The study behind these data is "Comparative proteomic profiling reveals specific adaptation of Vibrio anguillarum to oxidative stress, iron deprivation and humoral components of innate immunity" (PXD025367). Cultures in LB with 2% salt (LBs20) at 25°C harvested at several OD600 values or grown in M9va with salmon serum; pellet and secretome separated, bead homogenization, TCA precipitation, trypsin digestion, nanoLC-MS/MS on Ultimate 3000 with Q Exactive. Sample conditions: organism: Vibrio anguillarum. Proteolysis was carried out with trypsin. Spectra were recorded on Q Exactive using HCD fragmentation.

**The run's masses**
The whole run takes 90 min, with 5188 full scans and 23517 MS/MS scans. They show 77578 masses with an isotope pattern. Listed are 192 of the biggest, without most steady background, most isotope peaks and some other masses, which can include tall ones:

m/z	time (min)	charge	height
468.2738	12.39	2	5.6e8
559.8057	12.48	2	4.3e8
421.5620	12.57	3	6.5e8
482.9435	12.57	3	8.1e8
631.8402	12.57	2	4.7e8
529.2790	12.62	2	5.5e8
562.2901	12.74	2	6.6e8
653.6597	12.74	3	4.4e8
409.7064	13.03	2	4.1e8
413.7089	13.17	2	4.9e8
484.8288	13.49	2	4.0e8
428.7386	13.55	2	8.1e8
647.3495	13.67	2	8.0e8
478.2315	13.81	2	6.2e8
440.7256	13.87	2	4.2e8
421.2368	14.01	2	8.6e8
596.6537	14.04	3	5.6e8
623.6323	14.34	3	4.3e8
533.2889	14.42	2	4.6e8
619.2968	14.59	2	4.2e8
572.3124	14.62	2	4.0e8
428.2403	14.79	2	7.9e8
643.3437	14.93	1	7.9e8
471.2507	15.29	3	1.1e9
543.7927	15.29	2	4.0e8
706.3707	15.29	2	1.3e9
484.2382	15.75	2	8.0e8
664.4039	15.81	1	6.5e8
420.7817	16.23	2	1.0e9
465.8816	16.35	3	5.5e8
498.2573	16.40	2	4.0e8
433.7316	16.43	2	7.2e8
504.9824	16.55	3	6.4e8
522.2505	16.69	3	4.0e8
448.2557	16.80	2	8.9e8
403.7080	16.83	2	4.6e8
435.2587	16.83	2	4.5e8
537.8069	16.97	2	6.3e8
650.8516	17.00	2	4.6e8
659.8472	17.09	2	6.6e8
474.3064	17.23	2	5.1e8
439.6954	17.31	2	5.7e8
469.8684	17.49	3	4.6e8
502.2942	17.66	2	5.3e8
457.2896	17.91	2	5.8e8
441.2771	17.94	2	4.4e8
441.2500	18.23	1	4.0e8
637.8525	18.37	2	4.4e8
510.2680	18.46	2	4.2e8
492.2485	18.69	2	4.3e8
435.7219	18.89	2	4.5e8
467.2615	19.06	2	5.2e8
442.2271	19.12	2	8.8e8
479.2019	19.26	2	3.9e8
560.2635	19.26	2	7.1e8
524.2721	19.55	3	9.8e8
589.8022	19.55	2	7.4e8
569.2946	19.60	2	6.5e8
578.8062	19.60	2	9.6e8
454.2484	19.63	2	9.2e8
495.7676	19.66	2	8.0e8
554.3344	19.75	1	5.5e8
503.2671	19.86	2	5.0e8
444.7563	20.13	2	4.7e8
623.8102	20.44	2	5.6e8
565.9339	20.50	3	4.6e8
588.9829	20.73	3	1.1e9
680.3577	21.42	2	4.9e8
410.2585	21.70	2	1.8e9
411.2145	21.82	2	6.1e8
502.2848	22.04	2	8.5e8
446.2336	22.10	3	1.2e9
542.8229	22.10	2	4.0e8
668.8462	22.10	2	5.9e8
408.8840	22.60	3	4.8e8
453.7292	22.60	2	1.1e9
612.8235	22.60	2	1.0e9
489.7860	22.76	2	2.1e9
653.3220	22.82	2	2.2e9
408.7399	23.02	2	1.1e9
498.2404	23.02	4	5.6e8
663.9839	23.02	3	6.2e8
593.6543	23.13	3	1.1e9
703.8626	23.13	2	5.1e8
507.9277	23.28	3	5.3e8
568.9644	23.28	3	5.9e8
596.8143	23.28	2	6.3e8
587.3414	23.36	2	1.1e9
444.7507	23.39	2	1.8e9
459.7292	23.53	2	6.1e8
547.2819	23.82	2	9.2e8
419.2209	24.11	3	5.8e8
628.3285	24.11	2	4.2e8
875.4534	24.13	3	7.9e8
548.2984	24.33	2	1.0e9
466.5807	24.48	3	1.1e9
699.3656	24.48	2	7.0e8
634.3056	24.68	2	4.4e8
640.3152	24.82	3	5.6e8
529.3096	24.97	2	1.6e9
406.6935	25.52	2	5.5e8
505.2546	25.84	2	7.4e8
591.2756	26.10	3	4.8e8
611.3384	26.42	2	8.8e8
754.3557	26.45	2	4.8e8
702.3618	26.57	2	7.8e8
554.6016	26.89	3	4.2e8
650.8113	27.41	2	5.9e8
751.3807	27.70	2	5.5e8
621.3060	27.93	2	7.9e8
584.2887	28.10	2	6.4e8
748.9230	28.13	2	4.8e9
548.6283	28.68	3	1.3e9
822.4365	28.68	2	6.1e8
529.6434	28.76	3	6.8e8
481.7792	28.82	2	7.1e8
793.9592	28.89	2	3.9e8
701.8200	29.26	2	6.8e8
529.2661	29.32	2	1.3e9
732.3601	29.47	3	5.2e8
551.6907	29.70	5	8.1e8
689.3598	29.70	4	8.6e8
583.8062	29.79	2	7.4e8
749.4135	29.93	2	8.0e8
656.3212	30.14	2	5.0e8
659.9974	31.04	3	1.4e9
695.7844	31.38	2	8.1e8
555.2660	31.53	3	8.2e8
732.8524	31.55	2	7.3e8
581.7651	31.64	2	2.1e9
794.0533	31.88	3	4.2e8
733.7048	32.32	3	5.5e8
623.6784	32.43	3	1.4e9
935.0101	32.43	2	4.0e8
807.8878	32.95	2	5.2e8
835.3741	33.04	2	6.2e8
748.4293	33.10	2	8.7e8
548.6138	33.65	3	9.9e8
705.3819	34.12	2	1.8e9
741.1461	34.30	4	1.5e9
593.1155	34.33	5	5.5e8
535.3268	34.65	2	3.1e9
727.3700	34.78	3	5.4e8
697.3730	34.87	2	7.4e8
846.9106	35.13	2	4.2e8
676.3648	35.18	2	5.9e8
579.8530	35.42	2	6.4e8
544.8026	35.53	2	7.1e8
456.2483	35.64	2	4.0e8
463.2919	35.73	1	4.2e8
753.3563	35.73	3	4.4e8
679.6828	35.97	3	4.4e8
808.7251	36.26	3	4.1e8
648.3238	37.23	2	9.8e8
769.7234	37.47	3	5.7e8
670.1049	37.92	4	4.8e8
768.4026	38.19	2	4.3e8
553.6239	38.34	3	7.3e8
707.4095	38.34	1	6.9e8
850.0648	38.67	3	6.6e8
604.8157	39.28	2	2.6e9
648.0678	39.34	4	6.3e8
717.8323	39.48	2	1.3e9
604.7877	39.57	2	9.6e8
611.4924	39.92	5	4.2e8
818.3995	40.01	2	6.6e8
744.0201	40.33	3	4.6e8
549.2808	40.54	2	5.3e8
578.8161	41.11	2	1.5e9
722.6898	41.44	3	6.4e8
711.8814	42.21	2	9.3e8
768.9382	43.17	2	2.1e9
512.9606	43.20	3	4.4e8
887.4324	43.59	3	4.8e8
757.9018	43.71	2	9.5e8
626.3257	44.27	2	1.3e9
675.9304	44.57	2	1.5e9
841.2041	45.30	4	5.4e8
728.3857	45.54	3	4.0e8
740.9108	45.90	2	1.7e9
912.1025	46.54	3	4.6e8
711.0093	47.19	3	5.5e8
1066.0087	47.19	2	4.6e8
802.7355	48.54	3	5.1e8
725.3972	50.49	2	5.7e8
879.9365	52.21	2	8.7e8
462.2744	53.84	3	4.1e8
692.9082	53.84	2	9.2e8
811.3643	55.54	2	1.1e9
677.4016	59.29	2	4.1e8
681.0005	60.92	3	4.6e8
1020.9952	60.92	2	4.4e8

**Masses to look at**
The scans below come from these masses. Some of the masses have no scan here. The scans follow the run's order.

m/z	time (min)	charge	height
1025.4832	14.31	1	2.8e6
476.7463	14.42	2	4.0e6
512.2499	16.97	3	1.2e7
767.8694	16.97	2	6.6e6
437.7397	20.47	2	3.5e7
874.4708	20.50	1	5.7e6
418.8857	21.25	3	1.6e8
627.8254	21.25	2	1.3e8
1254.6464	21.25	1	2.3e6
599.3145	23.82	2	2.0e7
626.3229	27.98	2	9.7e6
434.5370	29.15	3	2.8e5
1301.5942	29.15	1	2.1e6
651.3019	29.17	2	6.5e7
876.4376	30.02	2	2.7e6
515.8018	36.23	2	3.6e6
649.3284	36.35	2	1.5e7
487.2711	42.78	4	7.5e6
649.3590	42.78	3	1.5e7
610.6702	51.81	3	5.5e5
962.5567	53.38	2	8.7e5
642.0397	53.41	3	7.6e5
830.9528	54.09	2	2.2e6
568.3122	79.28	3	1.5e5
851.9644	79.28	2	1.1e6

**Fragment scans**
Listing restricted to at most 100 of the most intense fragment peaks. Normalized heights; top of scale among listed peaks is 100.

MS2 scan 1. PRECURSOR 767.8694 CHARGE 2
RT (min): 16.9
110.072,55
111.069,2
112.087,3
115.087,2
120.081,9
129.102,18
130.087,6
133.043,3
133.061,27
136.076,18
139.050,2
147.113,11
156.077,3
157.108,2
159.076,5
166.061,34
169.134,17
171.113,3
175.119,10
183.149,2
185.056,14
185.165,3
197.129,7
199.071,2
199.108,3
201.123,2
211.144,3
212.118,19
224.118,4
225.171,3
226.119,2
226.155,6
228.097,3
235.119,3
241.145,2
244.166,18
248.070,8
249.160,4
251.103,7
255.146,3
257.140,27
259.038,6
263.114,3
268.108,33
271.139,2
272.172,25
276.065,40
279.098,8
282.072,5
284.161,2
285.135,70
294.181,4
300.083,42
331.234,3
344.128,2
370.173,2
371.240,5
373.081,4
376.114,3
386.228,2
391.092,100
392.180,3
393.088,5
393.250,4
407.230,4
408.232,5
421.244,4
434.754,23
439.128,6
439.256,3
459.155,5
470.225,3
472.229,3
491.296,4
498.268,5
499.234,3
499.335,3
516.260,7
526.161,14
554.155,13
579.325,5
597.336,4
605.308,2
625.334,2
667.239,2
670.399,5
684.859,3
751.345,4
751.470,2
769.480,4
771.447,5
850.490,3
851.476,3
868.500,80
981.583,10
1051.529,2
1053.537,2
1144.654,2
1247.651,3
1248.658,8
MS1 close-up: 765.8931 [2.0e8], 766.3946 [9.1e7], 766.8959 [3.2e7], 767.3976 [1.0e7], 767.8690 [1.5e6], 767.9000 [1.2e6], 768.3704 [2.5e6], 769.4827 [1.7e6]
Fragment annotation: [(112.087, "imm(R-NH3)"), (133.043, "imm(C(cam))"), (136.076, "imm(Y)"), (157.108, "y1-H2O"), (175.119, "y1"), (248.070, "a2"), (255.146, "y2-NH3"), (272.172, "y2"), (276.065, "b2"), (370.173, "internal PTGN"), (371.240, "y3"), (373.081, "b3-H2O"), (386.228, "y7²⁺"), (391.092, "b3"), (392.180, "internal DYL"), (434.754, "y8²⁺"), (439.128, "internal C(cam)DY"), (491.296, "y9²⁺"), (498.268, "internal PTGNK"), (499.335, "y4"), (526.161, "a4"), (554.155, "b4"), (597.336, "internal PTGNKV"), (667.239, "b5"), (670.399, "y6"), (771.447, "y7"), (850.490, "y8-H2O"), (851.476, "y8-NH3"), (868.500, "y8"), (981.583, "y9"), (1144.654, "y10")]
Best match: DC(cam)DYLPTGNKVPR
Confidence: 99%

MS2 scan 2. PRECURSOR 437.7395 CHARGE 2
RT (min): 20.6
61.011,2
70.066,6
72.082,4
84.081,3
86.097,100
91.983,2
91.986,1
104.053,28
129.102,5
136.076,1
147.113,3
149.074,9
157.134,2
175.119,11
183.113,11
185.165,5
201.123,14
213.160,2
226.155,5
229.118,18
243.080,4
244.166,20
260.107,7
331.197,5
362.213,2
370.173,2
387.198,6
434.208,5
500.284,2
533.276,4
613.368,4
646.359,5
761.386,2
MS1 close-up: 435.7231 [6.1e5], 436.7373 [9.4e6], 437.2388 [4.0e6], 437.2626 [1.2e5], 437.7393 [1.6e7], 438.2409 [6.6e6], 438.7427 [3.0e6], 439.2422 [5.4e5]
Fragment annotation: [(70.066, "imm(P)"), (72.082, "imm(V)"), (84.081, "imm(K-NH3)"), (86.097, "imm(L/I)"), (129.102, "y1-H2O"), (147.113, "y1"), (185.165, "internal LV-CO"), (201.123, "a2"), (213.160, "internal LV"), (226.155, "y2-H2O"), (229.118, "b2"), (244.166, "y2"), (331.197, "y3"), (434.208, "y4"), (533.276, "y5"), (646.359, "y6"), (761.386, "y7")]
Best match: LDLVCSPK
Confidence: 99%

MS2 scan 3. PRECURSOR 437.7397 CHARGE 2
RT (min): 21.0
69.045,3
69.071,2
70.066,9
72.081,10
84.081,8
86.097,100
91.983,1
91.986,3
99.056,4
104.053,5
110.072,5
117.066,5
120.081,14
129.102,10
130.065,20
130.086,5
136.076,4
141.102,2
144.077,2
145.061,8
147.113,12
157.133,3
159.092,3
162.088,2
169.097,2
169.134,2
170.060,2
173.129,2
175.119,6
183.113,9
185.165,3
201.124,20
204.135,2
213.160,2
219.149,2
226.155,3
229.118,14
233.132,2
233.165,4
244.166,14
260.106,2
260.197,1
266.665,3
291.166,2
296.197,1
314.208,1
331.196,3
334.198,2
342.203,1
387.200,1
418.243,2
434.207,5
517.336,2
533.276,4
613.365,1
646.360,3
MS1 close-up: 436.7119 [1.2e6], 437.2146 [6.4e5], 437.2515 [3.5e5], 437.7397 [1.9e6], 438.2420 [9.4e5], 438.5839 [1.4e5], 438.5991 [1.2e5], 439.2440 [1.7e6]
The same precursor as scan 2 and at about the same time. Recurring here: scan 2's b2, y1, y2, y3, y4, y5 and y6.
Fragment annotation: [(70.066, "imm(P)"), (72.081, "imm(V)"), (84.081, "imm(K-NH3)"), (86.097, "imm(L/I)"), (129.102, "y1-H2O"), (130.086, "y1-NH3"), (147.113, "y1"), (185.165, "internal LV-CO"), (201.124, "a2"), (213.160, "internal LV"), (226.155, "y2-H2O"), (229.118, "b2"), (244.166, "y2"), (314.208, "a3"), (331.196, "y3"), (342.203, "b3"), (434.207, "y4"), (533.276, "y5"), (646.360, "y6")]
Best match: LDLVCSPK
Confidence: 99%

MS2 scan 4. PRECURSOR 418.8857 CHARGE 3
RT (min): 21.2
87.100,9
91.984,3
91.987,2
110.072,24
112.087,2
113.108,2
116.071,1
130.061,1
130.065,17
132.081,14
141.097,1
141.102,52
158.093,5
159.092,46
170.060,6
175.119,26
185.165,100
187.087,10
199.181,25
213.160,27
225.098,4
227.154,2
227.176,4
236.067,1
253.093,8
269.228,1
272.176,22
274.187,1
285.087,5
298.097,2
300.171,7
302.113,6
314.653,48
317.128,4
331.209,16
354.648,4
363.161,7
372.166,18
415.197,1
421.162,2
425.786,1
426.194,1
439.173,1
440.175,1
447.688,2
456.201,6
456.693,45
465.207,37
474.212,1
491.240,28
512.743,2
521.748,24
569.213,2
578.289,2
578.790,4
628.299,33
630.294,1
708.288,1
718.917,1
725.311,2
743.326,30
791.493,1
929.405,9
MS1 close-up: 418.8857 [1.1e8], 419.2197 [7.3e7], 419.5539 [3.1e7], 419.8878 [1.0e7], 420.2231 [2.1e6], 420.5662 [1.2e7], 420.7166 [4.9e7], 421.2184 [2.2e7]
Fragment annotation: [(110.072, "imm(H)"), (112.087, "imm(R-NH3)"), (158.093, "y1-NH3"), (159.092, "imm(W)"), (175.119, "y1"), (185.165, "a2"), (199.181, "internal LL-CO"), (213.160, "b2"), (225.098, "internal DH-CO"), (227.176, "internal LL"), (253.093, "internal DH"), (272.176, "internal LW-CO"), (274.187, "y2"), (298.097, "internal HC(cam)"), (300.171, "internal LW"), (302.113, "internal WD"), (314.653, "y5²⁺"), (317.128, "internal C(cam)GV"), (331.209, "y3"), (363.161, "y6-H2O²⁺"), (372.166, "y6²⁺"), (415.197, "internal LWD"), (439.173, "internal WDH"), (456.201, "y7-H2O²⁺"), (456.693, "y7-NH3²⁺"), (465.207, "y7²⁺"), (474.212, "y4-NH3"), (491.240, "y4"), (512.743, "y8-H2O²⁺"), (521.748, "y8²⁺"), (578.289, "y9²⁺"), (628.299, "y5"), (725.311, "y6-H2O"), (743.326, "y6"), (929.405, "y7")]
Best match: VLLWDHC(cam)GVR
Confidence: 99%

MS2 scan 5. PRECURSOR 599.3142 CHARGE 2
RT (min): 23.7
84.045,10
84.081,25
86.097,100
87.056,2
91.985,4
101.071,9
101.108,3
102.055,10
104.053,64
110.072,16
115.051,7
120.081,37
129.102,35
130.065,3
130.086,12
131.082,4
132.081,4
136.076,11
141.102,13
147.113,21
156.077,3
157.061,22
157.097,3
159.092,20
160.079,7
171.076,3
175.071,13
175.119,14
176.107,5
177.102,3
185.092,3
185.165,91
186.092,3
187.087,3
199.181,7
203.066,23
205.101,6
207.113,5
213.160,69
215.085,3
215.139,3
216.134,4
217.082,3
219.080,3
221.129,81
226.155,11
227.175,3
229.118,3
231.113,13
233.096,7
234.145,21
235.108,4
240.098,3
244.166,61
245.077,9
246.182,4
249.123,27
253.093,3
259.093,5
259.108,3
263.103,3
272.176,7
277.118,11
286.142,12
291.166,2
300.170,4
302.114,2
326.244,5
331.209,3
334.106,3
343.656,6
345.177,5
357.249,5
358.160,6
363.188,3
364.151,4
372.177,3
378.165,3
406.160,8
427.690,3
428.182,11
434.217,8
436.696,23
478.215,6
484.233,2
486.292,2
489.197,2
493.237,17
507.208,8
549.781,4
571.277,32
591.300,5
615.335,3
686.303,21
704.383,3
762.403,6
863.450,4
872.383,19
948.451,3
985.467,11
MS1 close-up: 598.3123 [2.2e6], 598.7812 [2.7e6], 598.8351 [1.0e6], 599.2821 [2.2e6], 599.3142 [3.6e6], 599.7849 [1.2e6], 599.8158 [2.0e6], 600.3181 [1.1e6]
Relative to scan 4, this peptide measures about 57.02 Da lighter. The peaks in common include that scan's b2, y1 and y3. Shifted by that mass, divided by the ion's charge: that scan's y4 to 434.217, y5 to 571.277, y5²⁺ to 286.142, y6 to 686.303, y6²⁺ to 343.656.
Fragment annotation: [(86.097, "imm(L/I)"), (110.072, "imm(H)"), (159.092, "imm(W)"), (175.119, "y1"), (185.165, "a2"), (213.160, "b2"), (286.142, "y5²⁺"), (326.244, "b3"), (331.209, "y3"), (343.656, "y6²⁺"), (427.690, "y7-H2O²⁺"), (428.182, "y7-NH3²⁺"), (434.217, "y4"), (436.696, "y7²⁺"), (484.233, "y8-H2O²⁺"), (493.237, "y8²⁺"), (549.781, "y9²⁺"), (571.277, "y5"), (686.303, "y6"), (872.383, "y7"), (985.467, "y8")]
Best match: VLLWDHCGVR
Confidence: 99%

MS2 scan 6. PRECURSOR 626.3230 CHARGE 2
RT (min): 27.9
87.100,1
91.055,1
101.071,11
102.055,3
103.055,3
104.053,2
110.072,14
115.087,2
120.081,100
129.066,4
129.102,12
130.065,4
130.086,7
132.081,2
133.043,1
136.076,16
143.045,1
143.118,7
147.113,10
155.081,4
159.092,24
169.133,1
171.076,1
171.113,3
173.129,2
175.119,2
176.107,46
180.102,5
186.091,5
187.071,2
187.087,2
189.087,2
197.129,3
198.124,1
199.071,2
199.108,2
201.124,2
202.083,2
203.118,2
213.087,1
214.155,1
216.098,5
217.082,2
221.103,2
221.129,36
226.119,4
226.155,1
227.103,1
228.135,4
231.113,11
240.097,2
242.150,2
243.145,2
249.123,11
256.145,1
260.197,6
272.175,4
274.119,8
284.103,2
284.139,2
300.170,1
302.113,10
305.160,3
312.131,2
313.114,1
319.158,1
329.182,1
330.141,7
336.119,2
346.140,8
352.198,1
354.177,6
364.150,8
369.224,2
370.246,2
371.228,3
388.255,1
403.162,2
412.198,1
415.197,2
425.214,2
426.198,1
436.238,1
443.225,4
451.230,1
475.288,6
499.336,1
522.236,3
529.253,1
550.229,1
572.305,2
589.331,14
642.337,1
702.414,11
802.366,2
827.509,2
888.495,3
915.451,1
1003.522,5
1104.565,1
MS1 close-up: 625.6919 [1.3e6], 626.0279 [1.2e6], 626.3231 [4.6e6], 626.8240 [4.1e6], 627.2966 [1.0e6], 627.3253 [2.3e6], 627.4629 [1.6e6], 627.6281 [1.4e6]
Fragment annotation: [(101.071, "imm(Q)"), (120.081, "imm(F)"), (129.102, "y1-H2O"), (130.086, "y1-NH3"), (147.113, "y1"), (159.092, "imm(W)"), (189.087, "internal TD-CO"), (199.071, "internal TD-H2O"), (202.083, "internal NS"), (214.155, "internal QI-CO"), (216.098, "internal SQ"), (217.082, "internal TD"), (221.129, "a2"), (228.135, "internal IN"), (231.113, "b2-H2O"), (242.150, "internal QI"), (249.123, "b2"), (260.197, "y2"), (272.175, "internal WI-CO"), (274.119, "internal DW-CO"), (300.170, "internal WI"), (302.113, "internal DW"), (312.131, "internal NSQ-H2O"), (329.182, "internal SQI"), (330.141, "internal NSQ"), (346.140, "b3-H2O"), (364.150, "b3"), (370.246, "y3-H2O"), (371.228, "y3-NH3"), (388.255, "y3"), (403.162, "internal TDW"), (415.197, "internal DWI"), (436.238, "y7-NH3²⁺"), (443.225, "internal INSQ"), (475.288, "y4"), (522.236, "a4"), (550.229, "b4"), (572.305, "y5-NH3"), (589.331, "y5"), (702.414, "y6"), (888.495, "y7"), (1003.522, "y8"), (1104.565, "y9")]
Best match: FTDWINSQIK
Confidence: 99%

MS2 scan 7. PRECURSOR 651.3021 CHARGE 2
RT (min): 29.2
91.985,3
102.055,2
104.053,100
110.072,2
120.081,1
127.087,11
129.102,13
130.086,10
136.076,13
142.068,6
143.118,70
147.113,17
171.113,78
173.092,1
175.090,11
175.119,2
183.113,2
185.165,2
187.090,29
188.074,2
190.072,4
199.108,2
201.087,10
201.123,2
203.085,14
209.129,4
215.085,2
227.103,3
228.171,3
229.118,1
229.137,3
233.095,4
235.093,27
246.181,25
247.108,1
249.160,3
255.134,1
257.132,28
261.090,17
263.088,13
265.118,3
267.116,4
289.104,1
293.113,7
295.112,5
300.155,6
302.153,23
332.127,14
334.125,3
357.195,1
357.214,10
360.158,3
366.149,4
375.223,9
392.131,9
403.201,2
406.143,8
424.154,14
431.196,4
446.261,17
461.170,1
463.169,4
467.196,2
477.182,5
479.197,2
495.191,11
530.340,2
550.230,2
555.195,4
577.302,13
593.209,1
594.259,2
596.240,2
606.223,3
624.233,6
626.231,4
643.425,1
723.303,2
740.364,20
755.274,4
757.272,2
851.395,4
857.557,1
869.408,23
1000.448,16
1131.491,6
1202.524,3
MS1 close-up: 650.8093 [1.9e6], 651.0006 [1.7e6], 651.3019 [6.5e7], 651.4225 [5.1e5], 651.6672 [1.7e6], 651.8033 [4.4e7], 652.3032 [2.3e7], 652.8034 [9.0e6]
Fragment annotation: [(102.055, "imm(E)"), (104.053, "imm(M)"), (129.102, "y1-H2O"), (130.086, "y1-NH3"), (136.076, "imm(Y)"), (143.118, "a2"), (147.113, "y1"), (171.113, "b2"), (173.092, "internal AQ(deam)-CO"), (175.090, "internal AM-CO"), (201.087, "internal AQ(deam)"), (201.123, "internal Q(deam)V-CO"), (203.085, "internal AM"), (228.171, "y2-H2O"), (229.118, "internal Q(deam)V"), (233.095, "internal ME-CO"), (235.093, "internal MM-CO"), (246.181, "y2"), (261.090, "internal ME"), (263.088, "internal MM"), (265.118, "internal EY-CO"), (267.116, "internal YM-CO"), (293.113, "internal EY"), (295.112, "internal YM"), (300.155, "internal AQ(deam)V"), (302.153, "b3"), (332.127, "internal MAQ(deam)"), (334.125, "internal AMM"), (357.214, "y3-H2O"), (366.149, "internal YMA"), (375.223, "y3"), (392.131, "internal MME"), (406.143, "internal MEY-H2O"), (424.154, "internal MEY"), (431.196, "internal MAQ(deam)V"), (446.261, "y4"), (463.169, "internal AMME"), (495.191, "internal EYMA"), (555.195, "internal MMEY"), (577.302, "y5"), (740.364, "y6"), (851.395, "y7-H2O"), (869.408, "y7"), (1000.448, "y8"), (1131.491, "y9"), (1202.524, "y10")]
Best match: VAMMEYMAQ(deam)VK
Confidence: 99%

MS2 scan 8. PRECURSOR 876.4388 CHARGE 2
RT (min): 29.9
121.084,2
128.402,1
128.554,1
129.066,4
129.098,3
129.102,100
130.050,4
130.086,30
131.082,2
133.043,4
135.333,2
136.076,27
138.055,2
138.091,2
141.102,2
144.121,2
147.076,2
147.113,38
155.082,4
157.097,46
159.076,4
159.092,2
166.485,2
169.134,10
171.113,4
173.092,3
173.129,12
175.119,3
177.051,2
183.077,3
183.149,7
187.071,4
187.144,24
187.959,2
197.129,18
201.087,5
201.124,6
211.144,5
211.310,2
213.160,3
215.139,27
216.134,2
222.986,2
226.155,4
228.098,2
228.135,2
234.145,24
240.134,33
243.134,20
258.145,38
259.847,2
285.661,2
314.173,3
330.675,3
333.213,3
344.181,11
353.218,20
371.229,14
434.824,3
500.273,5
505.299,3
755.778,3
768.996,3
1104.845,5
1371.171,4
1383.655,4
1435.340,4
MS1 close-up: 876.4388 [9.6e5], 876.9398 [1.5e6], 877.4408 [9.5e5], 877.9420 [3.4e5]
Fragment annotation: [(129.102, "a1"), (130.086, "y1-NH3"), (131.082, "internal SA-CO"), (147.113, "y1"), (155.082, "internal AT-H2O"), (157.097, "b1"), (159.076, "internal SA"), (173.092, "internal AT"), (173.129, "internal TV-CO"), (183.077, "internal EA-H2O"), (187.071, "internal EG"), (187.144, "internal TL-CO"), (197.129, "internal TL-H2O"), (201.087, "internal EA"), (201.124, "internal TV"), (215.139, "internal TL"), (216.134, "y2-H2O"), (234.145, "y2"), (240.134, "b2-H2O"), (243.134, "internal LE"), (258.145, "b2"), (314.173, "internal LEA"), (333.213, "y3"), (344.181, "internal TLE"), (353.218, "b3-H2O"), (371.229, "b3"), (500.273, "b4"), (505.299, "y5")]
Best match: (carb)-LTLEAEGSSASSAATVSK
Confidence: 40%

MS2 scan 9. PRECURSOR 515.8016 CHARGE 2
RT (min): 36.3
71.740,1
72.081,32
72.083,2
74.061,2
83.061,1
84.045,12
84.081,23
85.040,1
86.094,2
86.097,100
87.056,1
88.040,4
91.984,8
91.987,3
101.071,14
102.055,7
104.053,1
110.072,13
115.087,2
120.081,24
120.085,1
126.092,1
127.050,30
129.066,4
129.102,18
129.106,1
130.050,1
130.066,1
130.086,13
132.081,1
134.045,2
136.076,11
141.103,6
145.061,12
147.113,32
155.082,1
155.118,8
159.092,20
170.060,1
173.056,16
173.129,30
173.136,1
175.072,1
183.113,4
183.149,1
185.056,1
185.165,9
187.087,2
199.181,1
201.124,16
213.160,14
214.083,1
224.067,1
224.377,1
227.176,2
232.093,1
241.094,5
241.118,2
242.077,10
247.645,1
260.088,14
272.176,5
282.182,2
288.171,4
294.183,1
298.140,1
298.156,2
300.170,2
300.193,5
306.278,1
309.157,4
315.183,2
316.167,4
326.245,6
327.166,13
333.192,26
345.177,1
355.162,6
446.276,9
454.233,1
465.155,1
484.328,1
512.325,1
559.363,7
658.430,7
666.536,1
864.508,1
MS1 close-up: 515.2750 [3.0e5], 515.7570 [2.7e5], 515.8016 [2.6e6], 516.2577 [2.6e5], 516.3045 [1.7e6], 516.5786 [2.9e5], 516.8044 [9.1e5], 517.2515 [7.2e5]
Fragment annotation: [(72.081, "imm(V)"), (84.081, "imm(K-NH3)"), (86.097, "imm(L/I)"), (88.040, "imm(D)"), (129.102, "y1-H2O"), (130.086, "y1-NH3"), (145.061, "a2"), (147.113, "y1"), (159.092, "imm(W)"), (173.056, "b2"), (173.129, "internal SL-CO"), (183.113, "internal SL-H2O"), (185.165, "internal LV-CO"), (199.181, "internal IL-CO"), (201.124, "internal SL"), (213.160, "internal LV"), (227.176, "internal IL"), (232.093, "a3"), (242.077, "b3-H2O"), (260.088, "b3"), (272.176, "internal LW-CO"), (282.182, "internal SLV-H2O"), (300.170, "internal LW"), (300.193, "internal SLV"), (315.183, "y2-H2O"), (316.167, "y2-NH3"), (326.245, "internal LVI"), (333.192, "y2"), (355.162, "b4-H2O"), (446.276, "y3"), (454.233, "b5-H2O"), (512.325, "internal VILW"), (559.363, "y4"), (658.430, "y5")]
Best match: GDSLVILWK
Confidence: 99%

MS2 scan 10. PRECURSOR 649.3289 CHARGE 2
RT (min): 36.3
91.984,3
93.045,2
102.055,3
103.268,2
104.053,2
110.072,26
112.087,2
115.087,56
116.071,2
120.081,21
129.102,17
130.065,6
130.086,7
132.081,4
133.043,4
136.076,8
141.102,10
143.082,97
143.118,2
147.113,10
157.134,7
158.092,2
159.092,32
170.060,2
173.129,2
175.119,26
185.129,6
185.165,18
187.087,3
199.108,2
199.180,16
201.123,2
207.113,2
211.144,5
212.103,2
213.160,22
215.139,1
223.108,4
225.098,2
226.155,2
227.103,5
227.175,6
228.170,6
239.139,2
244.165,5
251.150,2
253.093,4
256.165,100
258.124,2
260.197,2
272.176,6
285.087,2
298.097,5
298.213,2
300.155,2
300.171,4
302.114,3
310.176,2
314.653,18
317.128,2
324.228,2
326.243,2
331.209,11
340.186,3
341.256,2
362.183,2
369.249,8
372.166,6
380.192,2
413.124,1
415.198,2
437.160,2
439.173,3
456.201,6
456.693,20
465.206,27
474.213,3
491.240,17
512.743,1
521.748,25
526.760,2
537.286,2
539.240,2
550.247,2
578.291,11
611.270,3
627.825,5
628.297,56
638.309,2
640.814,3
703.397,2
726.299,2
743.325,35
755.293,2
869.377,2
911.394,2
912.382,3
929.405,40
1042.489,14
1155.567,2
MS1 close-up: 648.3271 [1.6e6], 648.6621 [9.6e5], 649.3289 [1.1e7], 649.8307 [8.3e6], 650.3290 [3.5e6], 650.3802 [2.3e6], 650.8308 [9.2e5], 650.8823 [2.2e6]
Against scan 4, the neutral mass is about 43.01 Da heavier. The peaks in common include scan 4's y5, y5²⁺, y6, y6²⁺, y7, y7²⁺, y8²⁺ and y9²⁺. Shifted by that mass: that scan's b2 to 256.165.
Fragment annotation: [(110.072, "imm(H)"), (112.087, "imm(R-NH3)"), (115.087, "a1"), (133.043, "imm(C(cam))"), (143.082, "b1"), (158.092, "y1-NH3"), (159.092, "imm(W)"), (175.119, "y1"), (199.180, "internal LL-CO"), (225.098, "internal DH-CO"), (227.175, "internal LL"), (228.170, "a2"), (253.093, "internal DH"), (256.165, "b2"), (272.176, "internal LW-CO"), (298.097, "internal HC(cam)"), (300.171, "internal LW"), (302.114, "internal WD"), (314.653, "y5²⁺"), (317.128, "internal C(cam)GV"), (331.209, "y3"), (341.256, "a3"), (369.249, "b3"), (372.166, "y6²⁺"), (413.124, "internal DHC(cam)"), (415.198, "internal LWD"), (439.173, "internal WDH"), (456.201, "y7-H2O²⁺"), (456.693, "y7-NH3²⁺"), (465.206, "y7²⁺"), (474.213, "y4-NH3"), (491.240, "y4"), (521.748, "y8²⁺"), (578.291, "y9²⁺"), (611.270, "y5-NH3"), (628.297, "y5"), (640.814, "precursor-NH3²⁺"), (726.299, "y6-NH3"), (743.325, "y6"), (911.394, "y7-H2O"), (912.382, "y7-NH3"), (929.405, "y7"), (1042.489, "y8"), (1155.567, "y9")]
Best match: (carb)-VLLWDHC(cam)GVR
Confidence: 90%

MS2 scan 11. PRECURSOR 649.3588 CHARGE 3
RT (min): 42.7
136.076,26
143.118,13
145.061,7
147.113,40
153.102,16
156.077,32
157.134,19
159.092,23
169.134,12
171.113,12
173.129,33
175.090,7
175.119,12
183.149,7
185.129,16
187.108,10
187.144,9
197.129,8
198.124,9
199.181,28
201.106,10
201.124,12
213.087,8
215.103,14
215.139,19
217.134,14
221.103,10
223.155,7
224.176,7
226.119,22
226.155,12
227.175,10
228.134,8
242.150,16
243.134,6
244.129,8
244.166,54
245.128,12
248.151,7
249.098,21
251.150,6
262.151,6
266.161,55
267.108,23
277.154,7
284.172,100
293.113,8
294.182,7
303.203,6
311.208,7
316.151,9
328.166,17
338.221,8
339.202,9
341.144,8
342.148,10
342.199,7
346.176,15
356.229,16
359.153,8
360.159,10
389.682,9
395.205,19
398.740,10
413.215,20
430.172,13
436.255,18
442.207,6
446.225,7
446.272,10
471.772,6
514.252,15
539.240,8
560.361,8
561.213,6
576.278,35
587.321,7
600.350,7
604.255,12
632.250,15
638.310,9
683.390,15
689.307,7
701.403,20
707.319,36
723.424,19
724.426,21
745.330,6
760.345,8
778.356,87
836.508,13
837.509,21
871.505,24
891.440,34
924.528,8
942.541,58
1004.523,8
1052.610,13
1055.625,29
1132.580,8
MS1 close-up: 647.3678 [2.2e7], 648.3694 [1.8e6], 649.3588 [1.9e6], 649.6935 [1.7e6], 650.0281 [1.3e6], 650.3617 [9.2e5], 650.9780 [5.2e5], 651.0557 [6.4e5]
Fragment annotation: [(136.076, "imm(Y)"), (143.118, "internal LG-CO"), (147.113, "y1"), (157.134, "internal AL-CO"), (171.113, "internal LG"), (185.129, "internal AL"), (187.144, "internal TL-CO"), (197.129, "internal TL-H2O"), (199.181, "internal LI-CO"), (215.139, "internal TL"), (217.134, "internal PF-CO"), (224.176, "b2-H2O"), (227.175, "internal LI"), (228.134, "internal LN"), (242.150, "internal LGA"), (245.128, "internal PF"), (249.098, "internal EH-H2O"), (266.161, "y2-H2O"), (267.108, "internal EH"), (284.172, "y2"), (293.113, "internal YE"), (328.166, "internal PFT-H2O"), (338.221, "b3-H2O"), (339.202, "b3-NH3"), (342.199, "b6-H2O²⁺"), (346.176, "internal PFT"), (356.229, "b3"), (389.682, "y6²⁺"), (395.205, "y3-H2O"), (398.740, "b7-H2O²⁺"), (413.215, "y3"), (430.172, "internal YEH"), (436.255, "b8²⁺"), (446.225, "y7²⁺"), (471.772, "b9²⁺"), (561.213, "internal MYEH"), (576.278, "y4"), (587.321, "internal PFTLGA"), (600.350, "b5"), (683.390, "b6-H2O"), (689.307, "y5-H2O"), (701.403, "b6"), (707.319, "y5"), (760.345, "y6-H2O"), (778.356, "y6"), (871.505, "b8"), (891.440, "y7"), (924.528, "b9-H2O"), (942.541, "b9"), (1004.523, "y8"), (1055.625, "b10"), (1132.580, "y10")]
Best match: KLNPFTLGALIAMYEHK
Confidence: 99%

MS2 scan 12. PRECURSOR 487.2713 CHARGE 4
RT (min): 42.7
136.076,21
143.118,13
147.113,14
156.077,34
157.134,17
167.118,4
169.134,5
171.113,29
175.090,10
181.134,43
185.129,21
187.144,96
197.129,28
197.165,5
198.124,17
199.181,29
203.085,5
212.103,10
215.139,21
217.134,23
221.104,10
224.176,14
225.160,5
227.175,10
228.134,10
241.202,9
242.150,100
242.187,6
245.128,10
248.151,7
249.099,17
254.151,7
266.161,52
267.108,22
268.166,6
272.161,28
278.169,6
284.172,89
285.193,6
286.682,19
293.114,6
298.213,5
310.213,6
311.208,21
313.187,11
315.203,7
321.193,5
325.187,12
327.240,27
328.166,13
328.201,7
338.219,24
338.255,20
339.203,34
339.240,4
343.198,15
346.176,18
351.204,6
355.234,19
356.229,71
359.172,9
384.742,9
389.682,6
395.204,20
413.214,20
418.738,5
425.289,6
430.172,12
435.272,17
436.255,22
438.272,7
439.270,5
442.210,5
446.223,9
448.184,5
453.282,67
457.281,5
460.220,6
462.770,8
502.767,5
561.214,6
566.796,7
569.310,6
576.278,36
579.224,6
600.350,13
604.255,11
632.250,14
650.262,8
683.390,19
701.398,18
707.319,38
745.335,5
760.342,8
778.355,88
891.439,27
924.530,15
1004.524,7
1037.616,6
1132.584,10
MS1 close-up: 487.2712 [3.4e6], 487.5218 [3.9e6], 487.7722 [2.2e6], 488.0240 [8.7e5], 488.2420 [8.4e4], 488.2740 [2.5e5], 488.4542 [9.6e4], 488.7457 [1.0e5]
The same neutral mass as scan 11, at another charge and at about the same time. The peaks in common include scan 11's y4, y5, y6, y6²⁺, y7, y7²⁺, y8 and y10.
Fragment annotation: [(136.076, "imm(Y)"), (143.118, "internal LG-CO"), (147.113, "y1"), (157.134, "internal AL-CO"), (171.113, "internal LG"), (175.090, "internal AM-CO"), (185.129, "internal AL"), (187.144, "internal TL-CO"), (197.129, "internal TL-H2O"), (199.181, "internal LI-CO"), (203.085, "internal AM"), (212.103, "internal NP"), (215.139, "internal TL"), (217.134, "internal PF-CO"), (224.176, "b2-H2O"), (225.160, "b2-NH3"), (227.175, "internal LI"), (228.134, "internal LN"), (242.150, "internal LGA"), (242.187, "b2"), (245.128, "internal PF"), (249.099, "internal EH-H2O"), (254.151, "internal TLG-H2O"), (266.161, "y2-H2O"), (267.108, "internal EH"), (272.161, "internal TLG"), (284.172, "y2"), (293.114, "internal YE"), (298.213, "internal ALI"), (325.187, "internal LNP"), (328.166, "internal PFT-H2O"), (338.219, "b3-H2O"), (339.203, "b3-NH3"), (343.198, "internal TLGA"), (346.176, "internal PFT"), (351.204, "b6²⁺"), (355.234, "internal LGAL"), (356.229, "b3"), (359.172, "internal NPF"), (389.682, "y6²⁺"), (395.204, "y3-H2O"), (413.214, "y3"), (425.289, "a4"), (430.172, "internal YEH"), (435.272, "b4-H2O"), (436.255, "b8²⁺"), (446.223, "y7²⁺"), (453.282, "b4"), (460.220, "internal NPFT"), (462.770, "b9-H2O²⁺"), (502.767, "y8²⁺"), (561.214, "internal MYEH"), (566.796, "y10²⁺"), (576.278, "y4"), (600.350, "b5"), (683.390, "b6-H2O"), (701.398, "b6"), (707.319, "y5"), (760.342, "y6-H2O"), (778.355, "y6"), (891.439, "y7"), (924.530, "b9-H2O"), (1004.524, "y8"), (1037.616, "b10-H2O"), (1132.584, "y10")]
Best match: KLNPFTLGALIAMYEHK
Confidence: 99%

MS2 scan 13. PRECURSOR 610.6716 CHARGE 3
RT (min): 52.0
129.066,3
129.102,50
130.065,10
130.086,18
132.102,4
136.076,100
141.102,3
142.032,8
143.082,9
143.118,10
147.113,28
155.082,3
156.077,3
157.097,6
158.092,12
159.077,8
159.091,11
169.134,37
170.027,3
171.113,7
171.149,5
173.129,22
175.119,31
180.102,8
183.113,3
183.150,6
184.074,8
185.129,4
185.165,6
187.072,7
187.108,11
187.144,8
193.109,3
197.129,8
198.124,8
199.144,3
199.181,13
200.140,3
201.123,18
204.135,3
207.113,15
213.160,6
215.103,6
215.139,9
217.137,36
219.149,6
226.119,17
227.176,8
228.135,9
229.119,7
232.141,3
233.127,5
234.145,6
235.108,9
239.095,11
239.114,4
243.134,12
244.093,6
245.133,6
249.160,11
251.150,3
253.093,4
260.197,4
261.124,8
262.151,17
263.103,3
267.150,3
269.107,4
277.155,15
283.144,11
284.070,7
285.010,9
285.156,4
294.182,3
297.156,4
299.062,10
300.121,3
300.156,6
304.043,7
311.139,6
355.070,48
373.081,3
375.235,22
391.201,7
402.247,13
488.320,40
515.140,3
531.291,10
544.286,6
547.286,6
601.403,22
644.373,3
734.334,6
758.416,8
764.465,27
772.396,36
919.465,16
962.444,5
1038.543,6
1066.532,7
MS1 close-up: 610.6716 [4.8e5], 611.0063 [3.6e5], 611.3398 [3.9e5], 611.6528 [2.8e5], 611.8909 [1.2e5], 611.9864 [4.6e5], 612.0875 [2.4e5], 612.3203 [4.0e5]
Fragment annotation: [(136.076, "imm(Y)"), (158.092, "y1-NH3"), (175.119, "y1"), (262.151, "y2"), (375.235, "y3"), (488.320, "y4"), (544.286, "b5"), (601.403, "y5"), (764.465, "y6"), (772.396, "b7"), (919.465, "b8"), (1038.543, "a9"), (1066.532, "b9")]
Best match: RGQTTLDFFYLIISR
Confidence: 99%

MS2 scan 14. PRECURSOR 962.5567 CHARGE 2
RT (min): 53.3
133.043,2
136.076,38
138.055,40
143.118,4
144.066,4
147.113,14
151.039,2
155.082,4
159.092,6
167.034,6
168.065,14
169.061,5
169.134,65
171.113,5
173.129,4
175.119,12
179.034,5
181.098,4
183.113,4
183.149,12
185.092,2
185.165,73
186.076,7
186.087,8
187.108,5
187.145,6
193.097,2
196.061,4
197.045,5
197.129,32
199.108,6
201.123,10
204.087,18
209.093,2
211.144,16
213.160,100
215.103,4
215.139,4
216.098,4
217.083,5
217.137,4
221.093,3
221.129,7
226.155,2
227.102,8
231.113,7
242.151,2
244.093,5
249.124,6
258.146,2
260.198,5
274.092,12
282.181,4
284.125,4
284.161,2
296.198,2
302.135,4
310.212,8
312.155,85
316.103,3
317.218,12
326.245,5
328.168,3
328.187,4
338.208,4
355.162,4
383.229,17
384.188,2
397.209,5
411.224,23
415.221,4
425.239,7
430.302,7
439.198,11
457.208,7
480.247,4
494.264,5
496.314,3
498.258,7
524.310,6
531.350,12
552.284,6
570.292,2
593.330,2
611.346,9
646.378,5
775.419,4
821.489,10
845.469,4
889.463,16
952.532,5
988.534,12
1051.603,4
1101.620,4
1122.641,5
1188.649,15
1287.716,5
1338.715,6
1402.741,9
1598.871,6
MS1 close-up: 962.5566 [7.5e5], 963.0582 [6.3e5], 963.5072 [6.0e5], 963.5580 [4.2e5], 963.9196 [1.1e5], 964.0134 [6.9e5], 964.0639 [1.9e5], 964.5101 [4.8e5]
Fragment annotation: [(147.113, "y1"), (185.165, "a2"), (213.160, "b2"), (260.198, "y2"), (284.125, "internal DVS-H2O"), (302.135, "internal DVS"), (310.212, "internal VLP"), (312.155, "internal PVD"), (317.218, "y3"), (326.245, "b3"), (411.224, "internal PVDV"), (415.221, "internal DVSL"), (425.239, "internal LPVD"), (430.302, "y4"), (498.258, "internal PVDVS"), (531.350, "y5"), (646.378, "y6"), (775.419, "y7"), (889.463, "y8"), (988.534, "y9"), (1101.620, "y10"), (1188.649, "y11"), (1287.716, "y12"), (1402.741, "y13"), (1598.871, "y15")]
Best match: IVLPVDVSLVNEDTLGLK
Confidence: 99%

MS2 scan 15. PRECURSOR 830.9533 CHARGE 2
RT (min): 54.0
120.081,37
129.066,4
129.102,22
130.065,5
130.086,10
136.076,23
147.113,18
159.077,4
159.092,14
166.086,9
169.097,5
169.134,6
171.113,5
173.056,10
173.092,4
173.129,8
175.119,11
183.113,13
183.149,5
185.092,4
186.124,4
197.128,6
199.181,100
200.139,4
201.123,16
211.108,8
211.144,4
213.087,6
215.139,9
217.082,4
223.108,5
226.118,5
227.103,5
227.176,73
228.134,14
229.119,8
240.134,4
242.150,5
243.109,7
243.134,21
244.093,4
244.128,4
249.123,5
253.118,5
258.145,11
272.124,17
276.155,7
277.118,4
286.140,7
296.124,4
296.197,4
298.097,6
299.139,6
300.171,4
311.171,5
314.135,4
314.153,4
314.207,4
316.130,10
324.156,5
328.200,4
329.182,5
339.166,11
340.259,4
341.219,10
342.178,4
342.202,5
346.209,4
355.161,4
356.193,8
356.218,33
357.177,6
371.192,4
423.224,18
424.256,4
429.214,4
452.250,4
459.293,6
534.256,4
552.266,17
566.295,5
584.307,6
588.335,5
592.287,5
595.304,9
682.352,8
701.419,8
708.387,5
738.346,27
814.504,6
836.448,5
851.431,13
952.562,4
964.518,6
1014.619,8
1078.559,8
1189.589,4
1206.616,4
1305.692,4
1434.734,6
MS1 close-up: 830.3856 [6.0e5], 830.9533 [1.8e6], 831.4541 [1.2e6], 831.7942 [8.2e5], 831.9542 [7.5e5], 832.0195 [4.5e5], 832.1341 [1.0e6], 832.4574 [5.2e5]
Fragment annotation: [(120.081, "imm(F)"), (129.102, "y1-H2O"), (130.086, "y1-NH3"), (147.113, "y1"), (159.092, "imm(W)"), (199.181, "a2"), (200.139, "internal VQ-CO"), (201.123, "internal EV-CO"), (211.108, "internal EV-H2O"), (215.139, "internal IE-CO"), (227.176, "b2"), (228.134, "internal VQ"), (229.119, "internal EV"), (243.109, "internal QN"), (243.134, "internal IE"), (249.123, "internal EF-CO"), (258.145, "y2-H2O"), (276.155, "y2"), (277.118, "internal EF"), (300.171, "internal IW"), (316.130, "internal WE"), (339.166, "internal EVQ-H2O"), (341.219, "internal NLI"), (342.178, "internal VQN"), (342.202, "internal IEV"), (356.193, "internal QNL"), (356.218, "b3"), (357.177, "internal EVQ"), (423.224, "y3"), (429.214, "internal IWE"), (534.256, "y4-H2O"), (552.266, "y4"), (595.304, "y9-NH3²⁺"), (738.346, "y5"), (851.431, "y6"), (964.518, "y7"), (1078.559, "y8"), (1189.589, "y9-NH3"), (1206.616, "y9"), (1305.692, "y10"), (1434.734, "y11")]
Best match: IIEVQNLIWEFQ(deam)K
Confidence: 99%

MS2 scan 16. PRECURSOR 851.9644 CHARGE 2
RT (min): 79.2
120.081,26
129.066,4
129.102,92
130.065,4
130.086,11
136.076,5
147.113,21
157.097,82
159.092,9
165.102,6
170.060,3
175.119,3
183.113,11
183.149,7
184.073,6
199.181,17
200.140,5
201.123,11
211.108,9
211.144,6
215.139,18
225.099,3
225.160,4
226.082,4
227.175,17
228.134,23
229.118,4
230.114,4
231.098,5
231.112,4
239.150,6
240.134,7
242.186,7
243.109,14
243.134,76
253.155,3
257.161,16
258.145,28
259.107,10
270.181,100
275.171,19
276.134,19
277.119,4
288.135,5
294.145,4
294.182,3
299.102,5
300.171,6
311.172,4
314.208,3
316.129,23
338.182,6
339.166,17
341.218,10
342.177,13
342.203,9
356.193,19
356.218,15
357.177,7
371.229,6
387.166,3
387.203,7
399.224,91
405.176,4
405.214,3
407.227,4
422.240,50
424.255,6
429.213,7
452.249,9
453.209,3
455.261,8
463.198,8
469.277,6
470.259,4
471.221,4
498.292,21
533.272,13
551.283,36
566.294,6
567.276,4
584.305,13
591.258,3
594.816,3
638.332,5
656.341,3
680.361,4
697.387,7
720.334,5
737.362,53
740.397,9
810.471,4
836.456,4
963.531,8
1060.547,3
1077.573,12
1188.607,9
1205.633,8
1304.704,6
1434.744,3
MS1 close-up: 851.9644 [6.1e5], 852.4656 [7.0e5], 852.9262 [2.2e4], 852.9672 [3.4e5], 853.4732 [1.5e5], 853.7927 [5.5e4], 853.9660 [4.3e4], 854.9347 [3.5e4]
Fragment annotation: [(120.081, "imm(F)"), (129.102, "a1"), (130.086, "y1-NH3"), (147.113, "y1"), (157.097, "b1"), (159.092, "imm(W)"), (199.181, "internal LI-CO"), (200.140, "internal VQ-CO"), (201.123, "internal EV-CO"), (211.108, "internal EV-H2O"), (215.139, "internal IE-CO"), (227.175, "internal LI"), (228.134, "internal VQ"), (229.118, "internal EV"), (242.186, "a2"), (243.109, "internal QN"), (243.134, "internal IE"), (257.161, "y2-H2O"), (258.145, "y2-NH3"), (259.107, "internal EF-H2O"), (270.181, "b2"), (275.171, "y2"), (276.134, "internal FQ"), (277.119, "internal EF"), (288.135, "internal WE-CO"), (300.171, "internal IW"), (316.129, "internal WE"), (339.166, "internal EVQ-H2O"), (341.218, "internal NLI"), (342.177, "internal VQN"), (342.203, "internal IEV"), (356.193, "internal QNL"), (357.177, "internal EVQ"), (371.229, "a3"), (387.166, "internal EFQ-H2O"), (399.224, "b3"), (405.176, "internal EFQ"), (405.214, "y3-NH3"), (422.240, "y3"), (429.213, "internal IWE"), (455.261, "internal VQNL"), (463.198, "internal WEF"), (469.277, "internal QNLI"), (470.259, "internal IEVQ"), (471.221, "internal EVQN"), (498.292, "b4"), (533.272, "y4-H2O"), (551.283, "y4"), (591.258, "internal WEFQ"), (720.334, "y5-NH3"), (737.362, "y5"), (740.397, "b6"), (836.456, "b7-NH3"), (963.531, "y7"), (1060.547, "y8-NH3"), (1077.573, "y8"), (1188.607, "y9-NH3"), (1205.633, "y9"), (1304.704, "y10")]
Best match: (carb)-IIEVQNLIWEFQK
Confidence: 90%

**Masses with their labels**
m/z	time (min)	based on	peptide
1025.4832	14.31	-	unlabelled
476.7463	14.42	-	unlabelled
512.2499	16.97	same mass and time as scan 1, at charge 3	DC(cam)DYLPTGNKVPR
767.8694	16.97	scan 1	DC(cam)DYLPTGNKVPR
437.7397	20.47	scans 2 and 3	LDLVCSPK
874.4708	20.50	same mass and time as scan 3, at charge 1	LDLVCSPK
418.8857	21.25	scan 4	VLLWDHC(cam)GVR
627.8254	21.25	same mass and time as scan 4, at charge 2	VLLWDHC(cam)GVR
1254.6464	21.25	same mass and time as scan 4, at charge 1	VLLWDHC(cam)GVR
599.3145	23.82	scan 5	VLLWDHCGVR
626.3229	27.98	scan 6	FTDWINSQIK
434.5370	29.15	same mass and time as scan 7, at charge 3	VAMMEYMAQ(deam)VK
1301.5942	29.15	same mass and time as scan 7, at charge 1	VAMMEYMAQ(deam)VK
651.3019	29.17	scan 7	VAMMEYMAQ(deam)VK
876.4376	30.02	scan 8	(carb)-LTLEAEGSSASSAATVSK (only a guess)
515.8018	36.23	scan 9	GDSLVILWK
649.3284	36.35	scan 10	(carb)-VLLWDHC(cam)GVR
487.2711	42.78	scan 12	KLNPFTLGALIAMYEHK
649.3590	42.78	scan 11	KLNPFTLGALIAMYEHK
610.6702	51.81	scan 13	RGQTTLDFFYLIISR
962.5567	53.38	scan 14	IVLPVDVSLVNEDTLGLK
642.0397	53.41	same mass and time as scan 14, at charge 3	IVLPVDVSLVNEDTLGLK
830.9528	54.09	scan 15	IIEVQNLIWEFQ(deam)K
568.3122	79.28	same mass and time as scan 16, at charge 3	(carb)-IIEVQNLIWEFQK
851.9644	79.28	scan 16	(carb)-IIEVQNLIWEFQK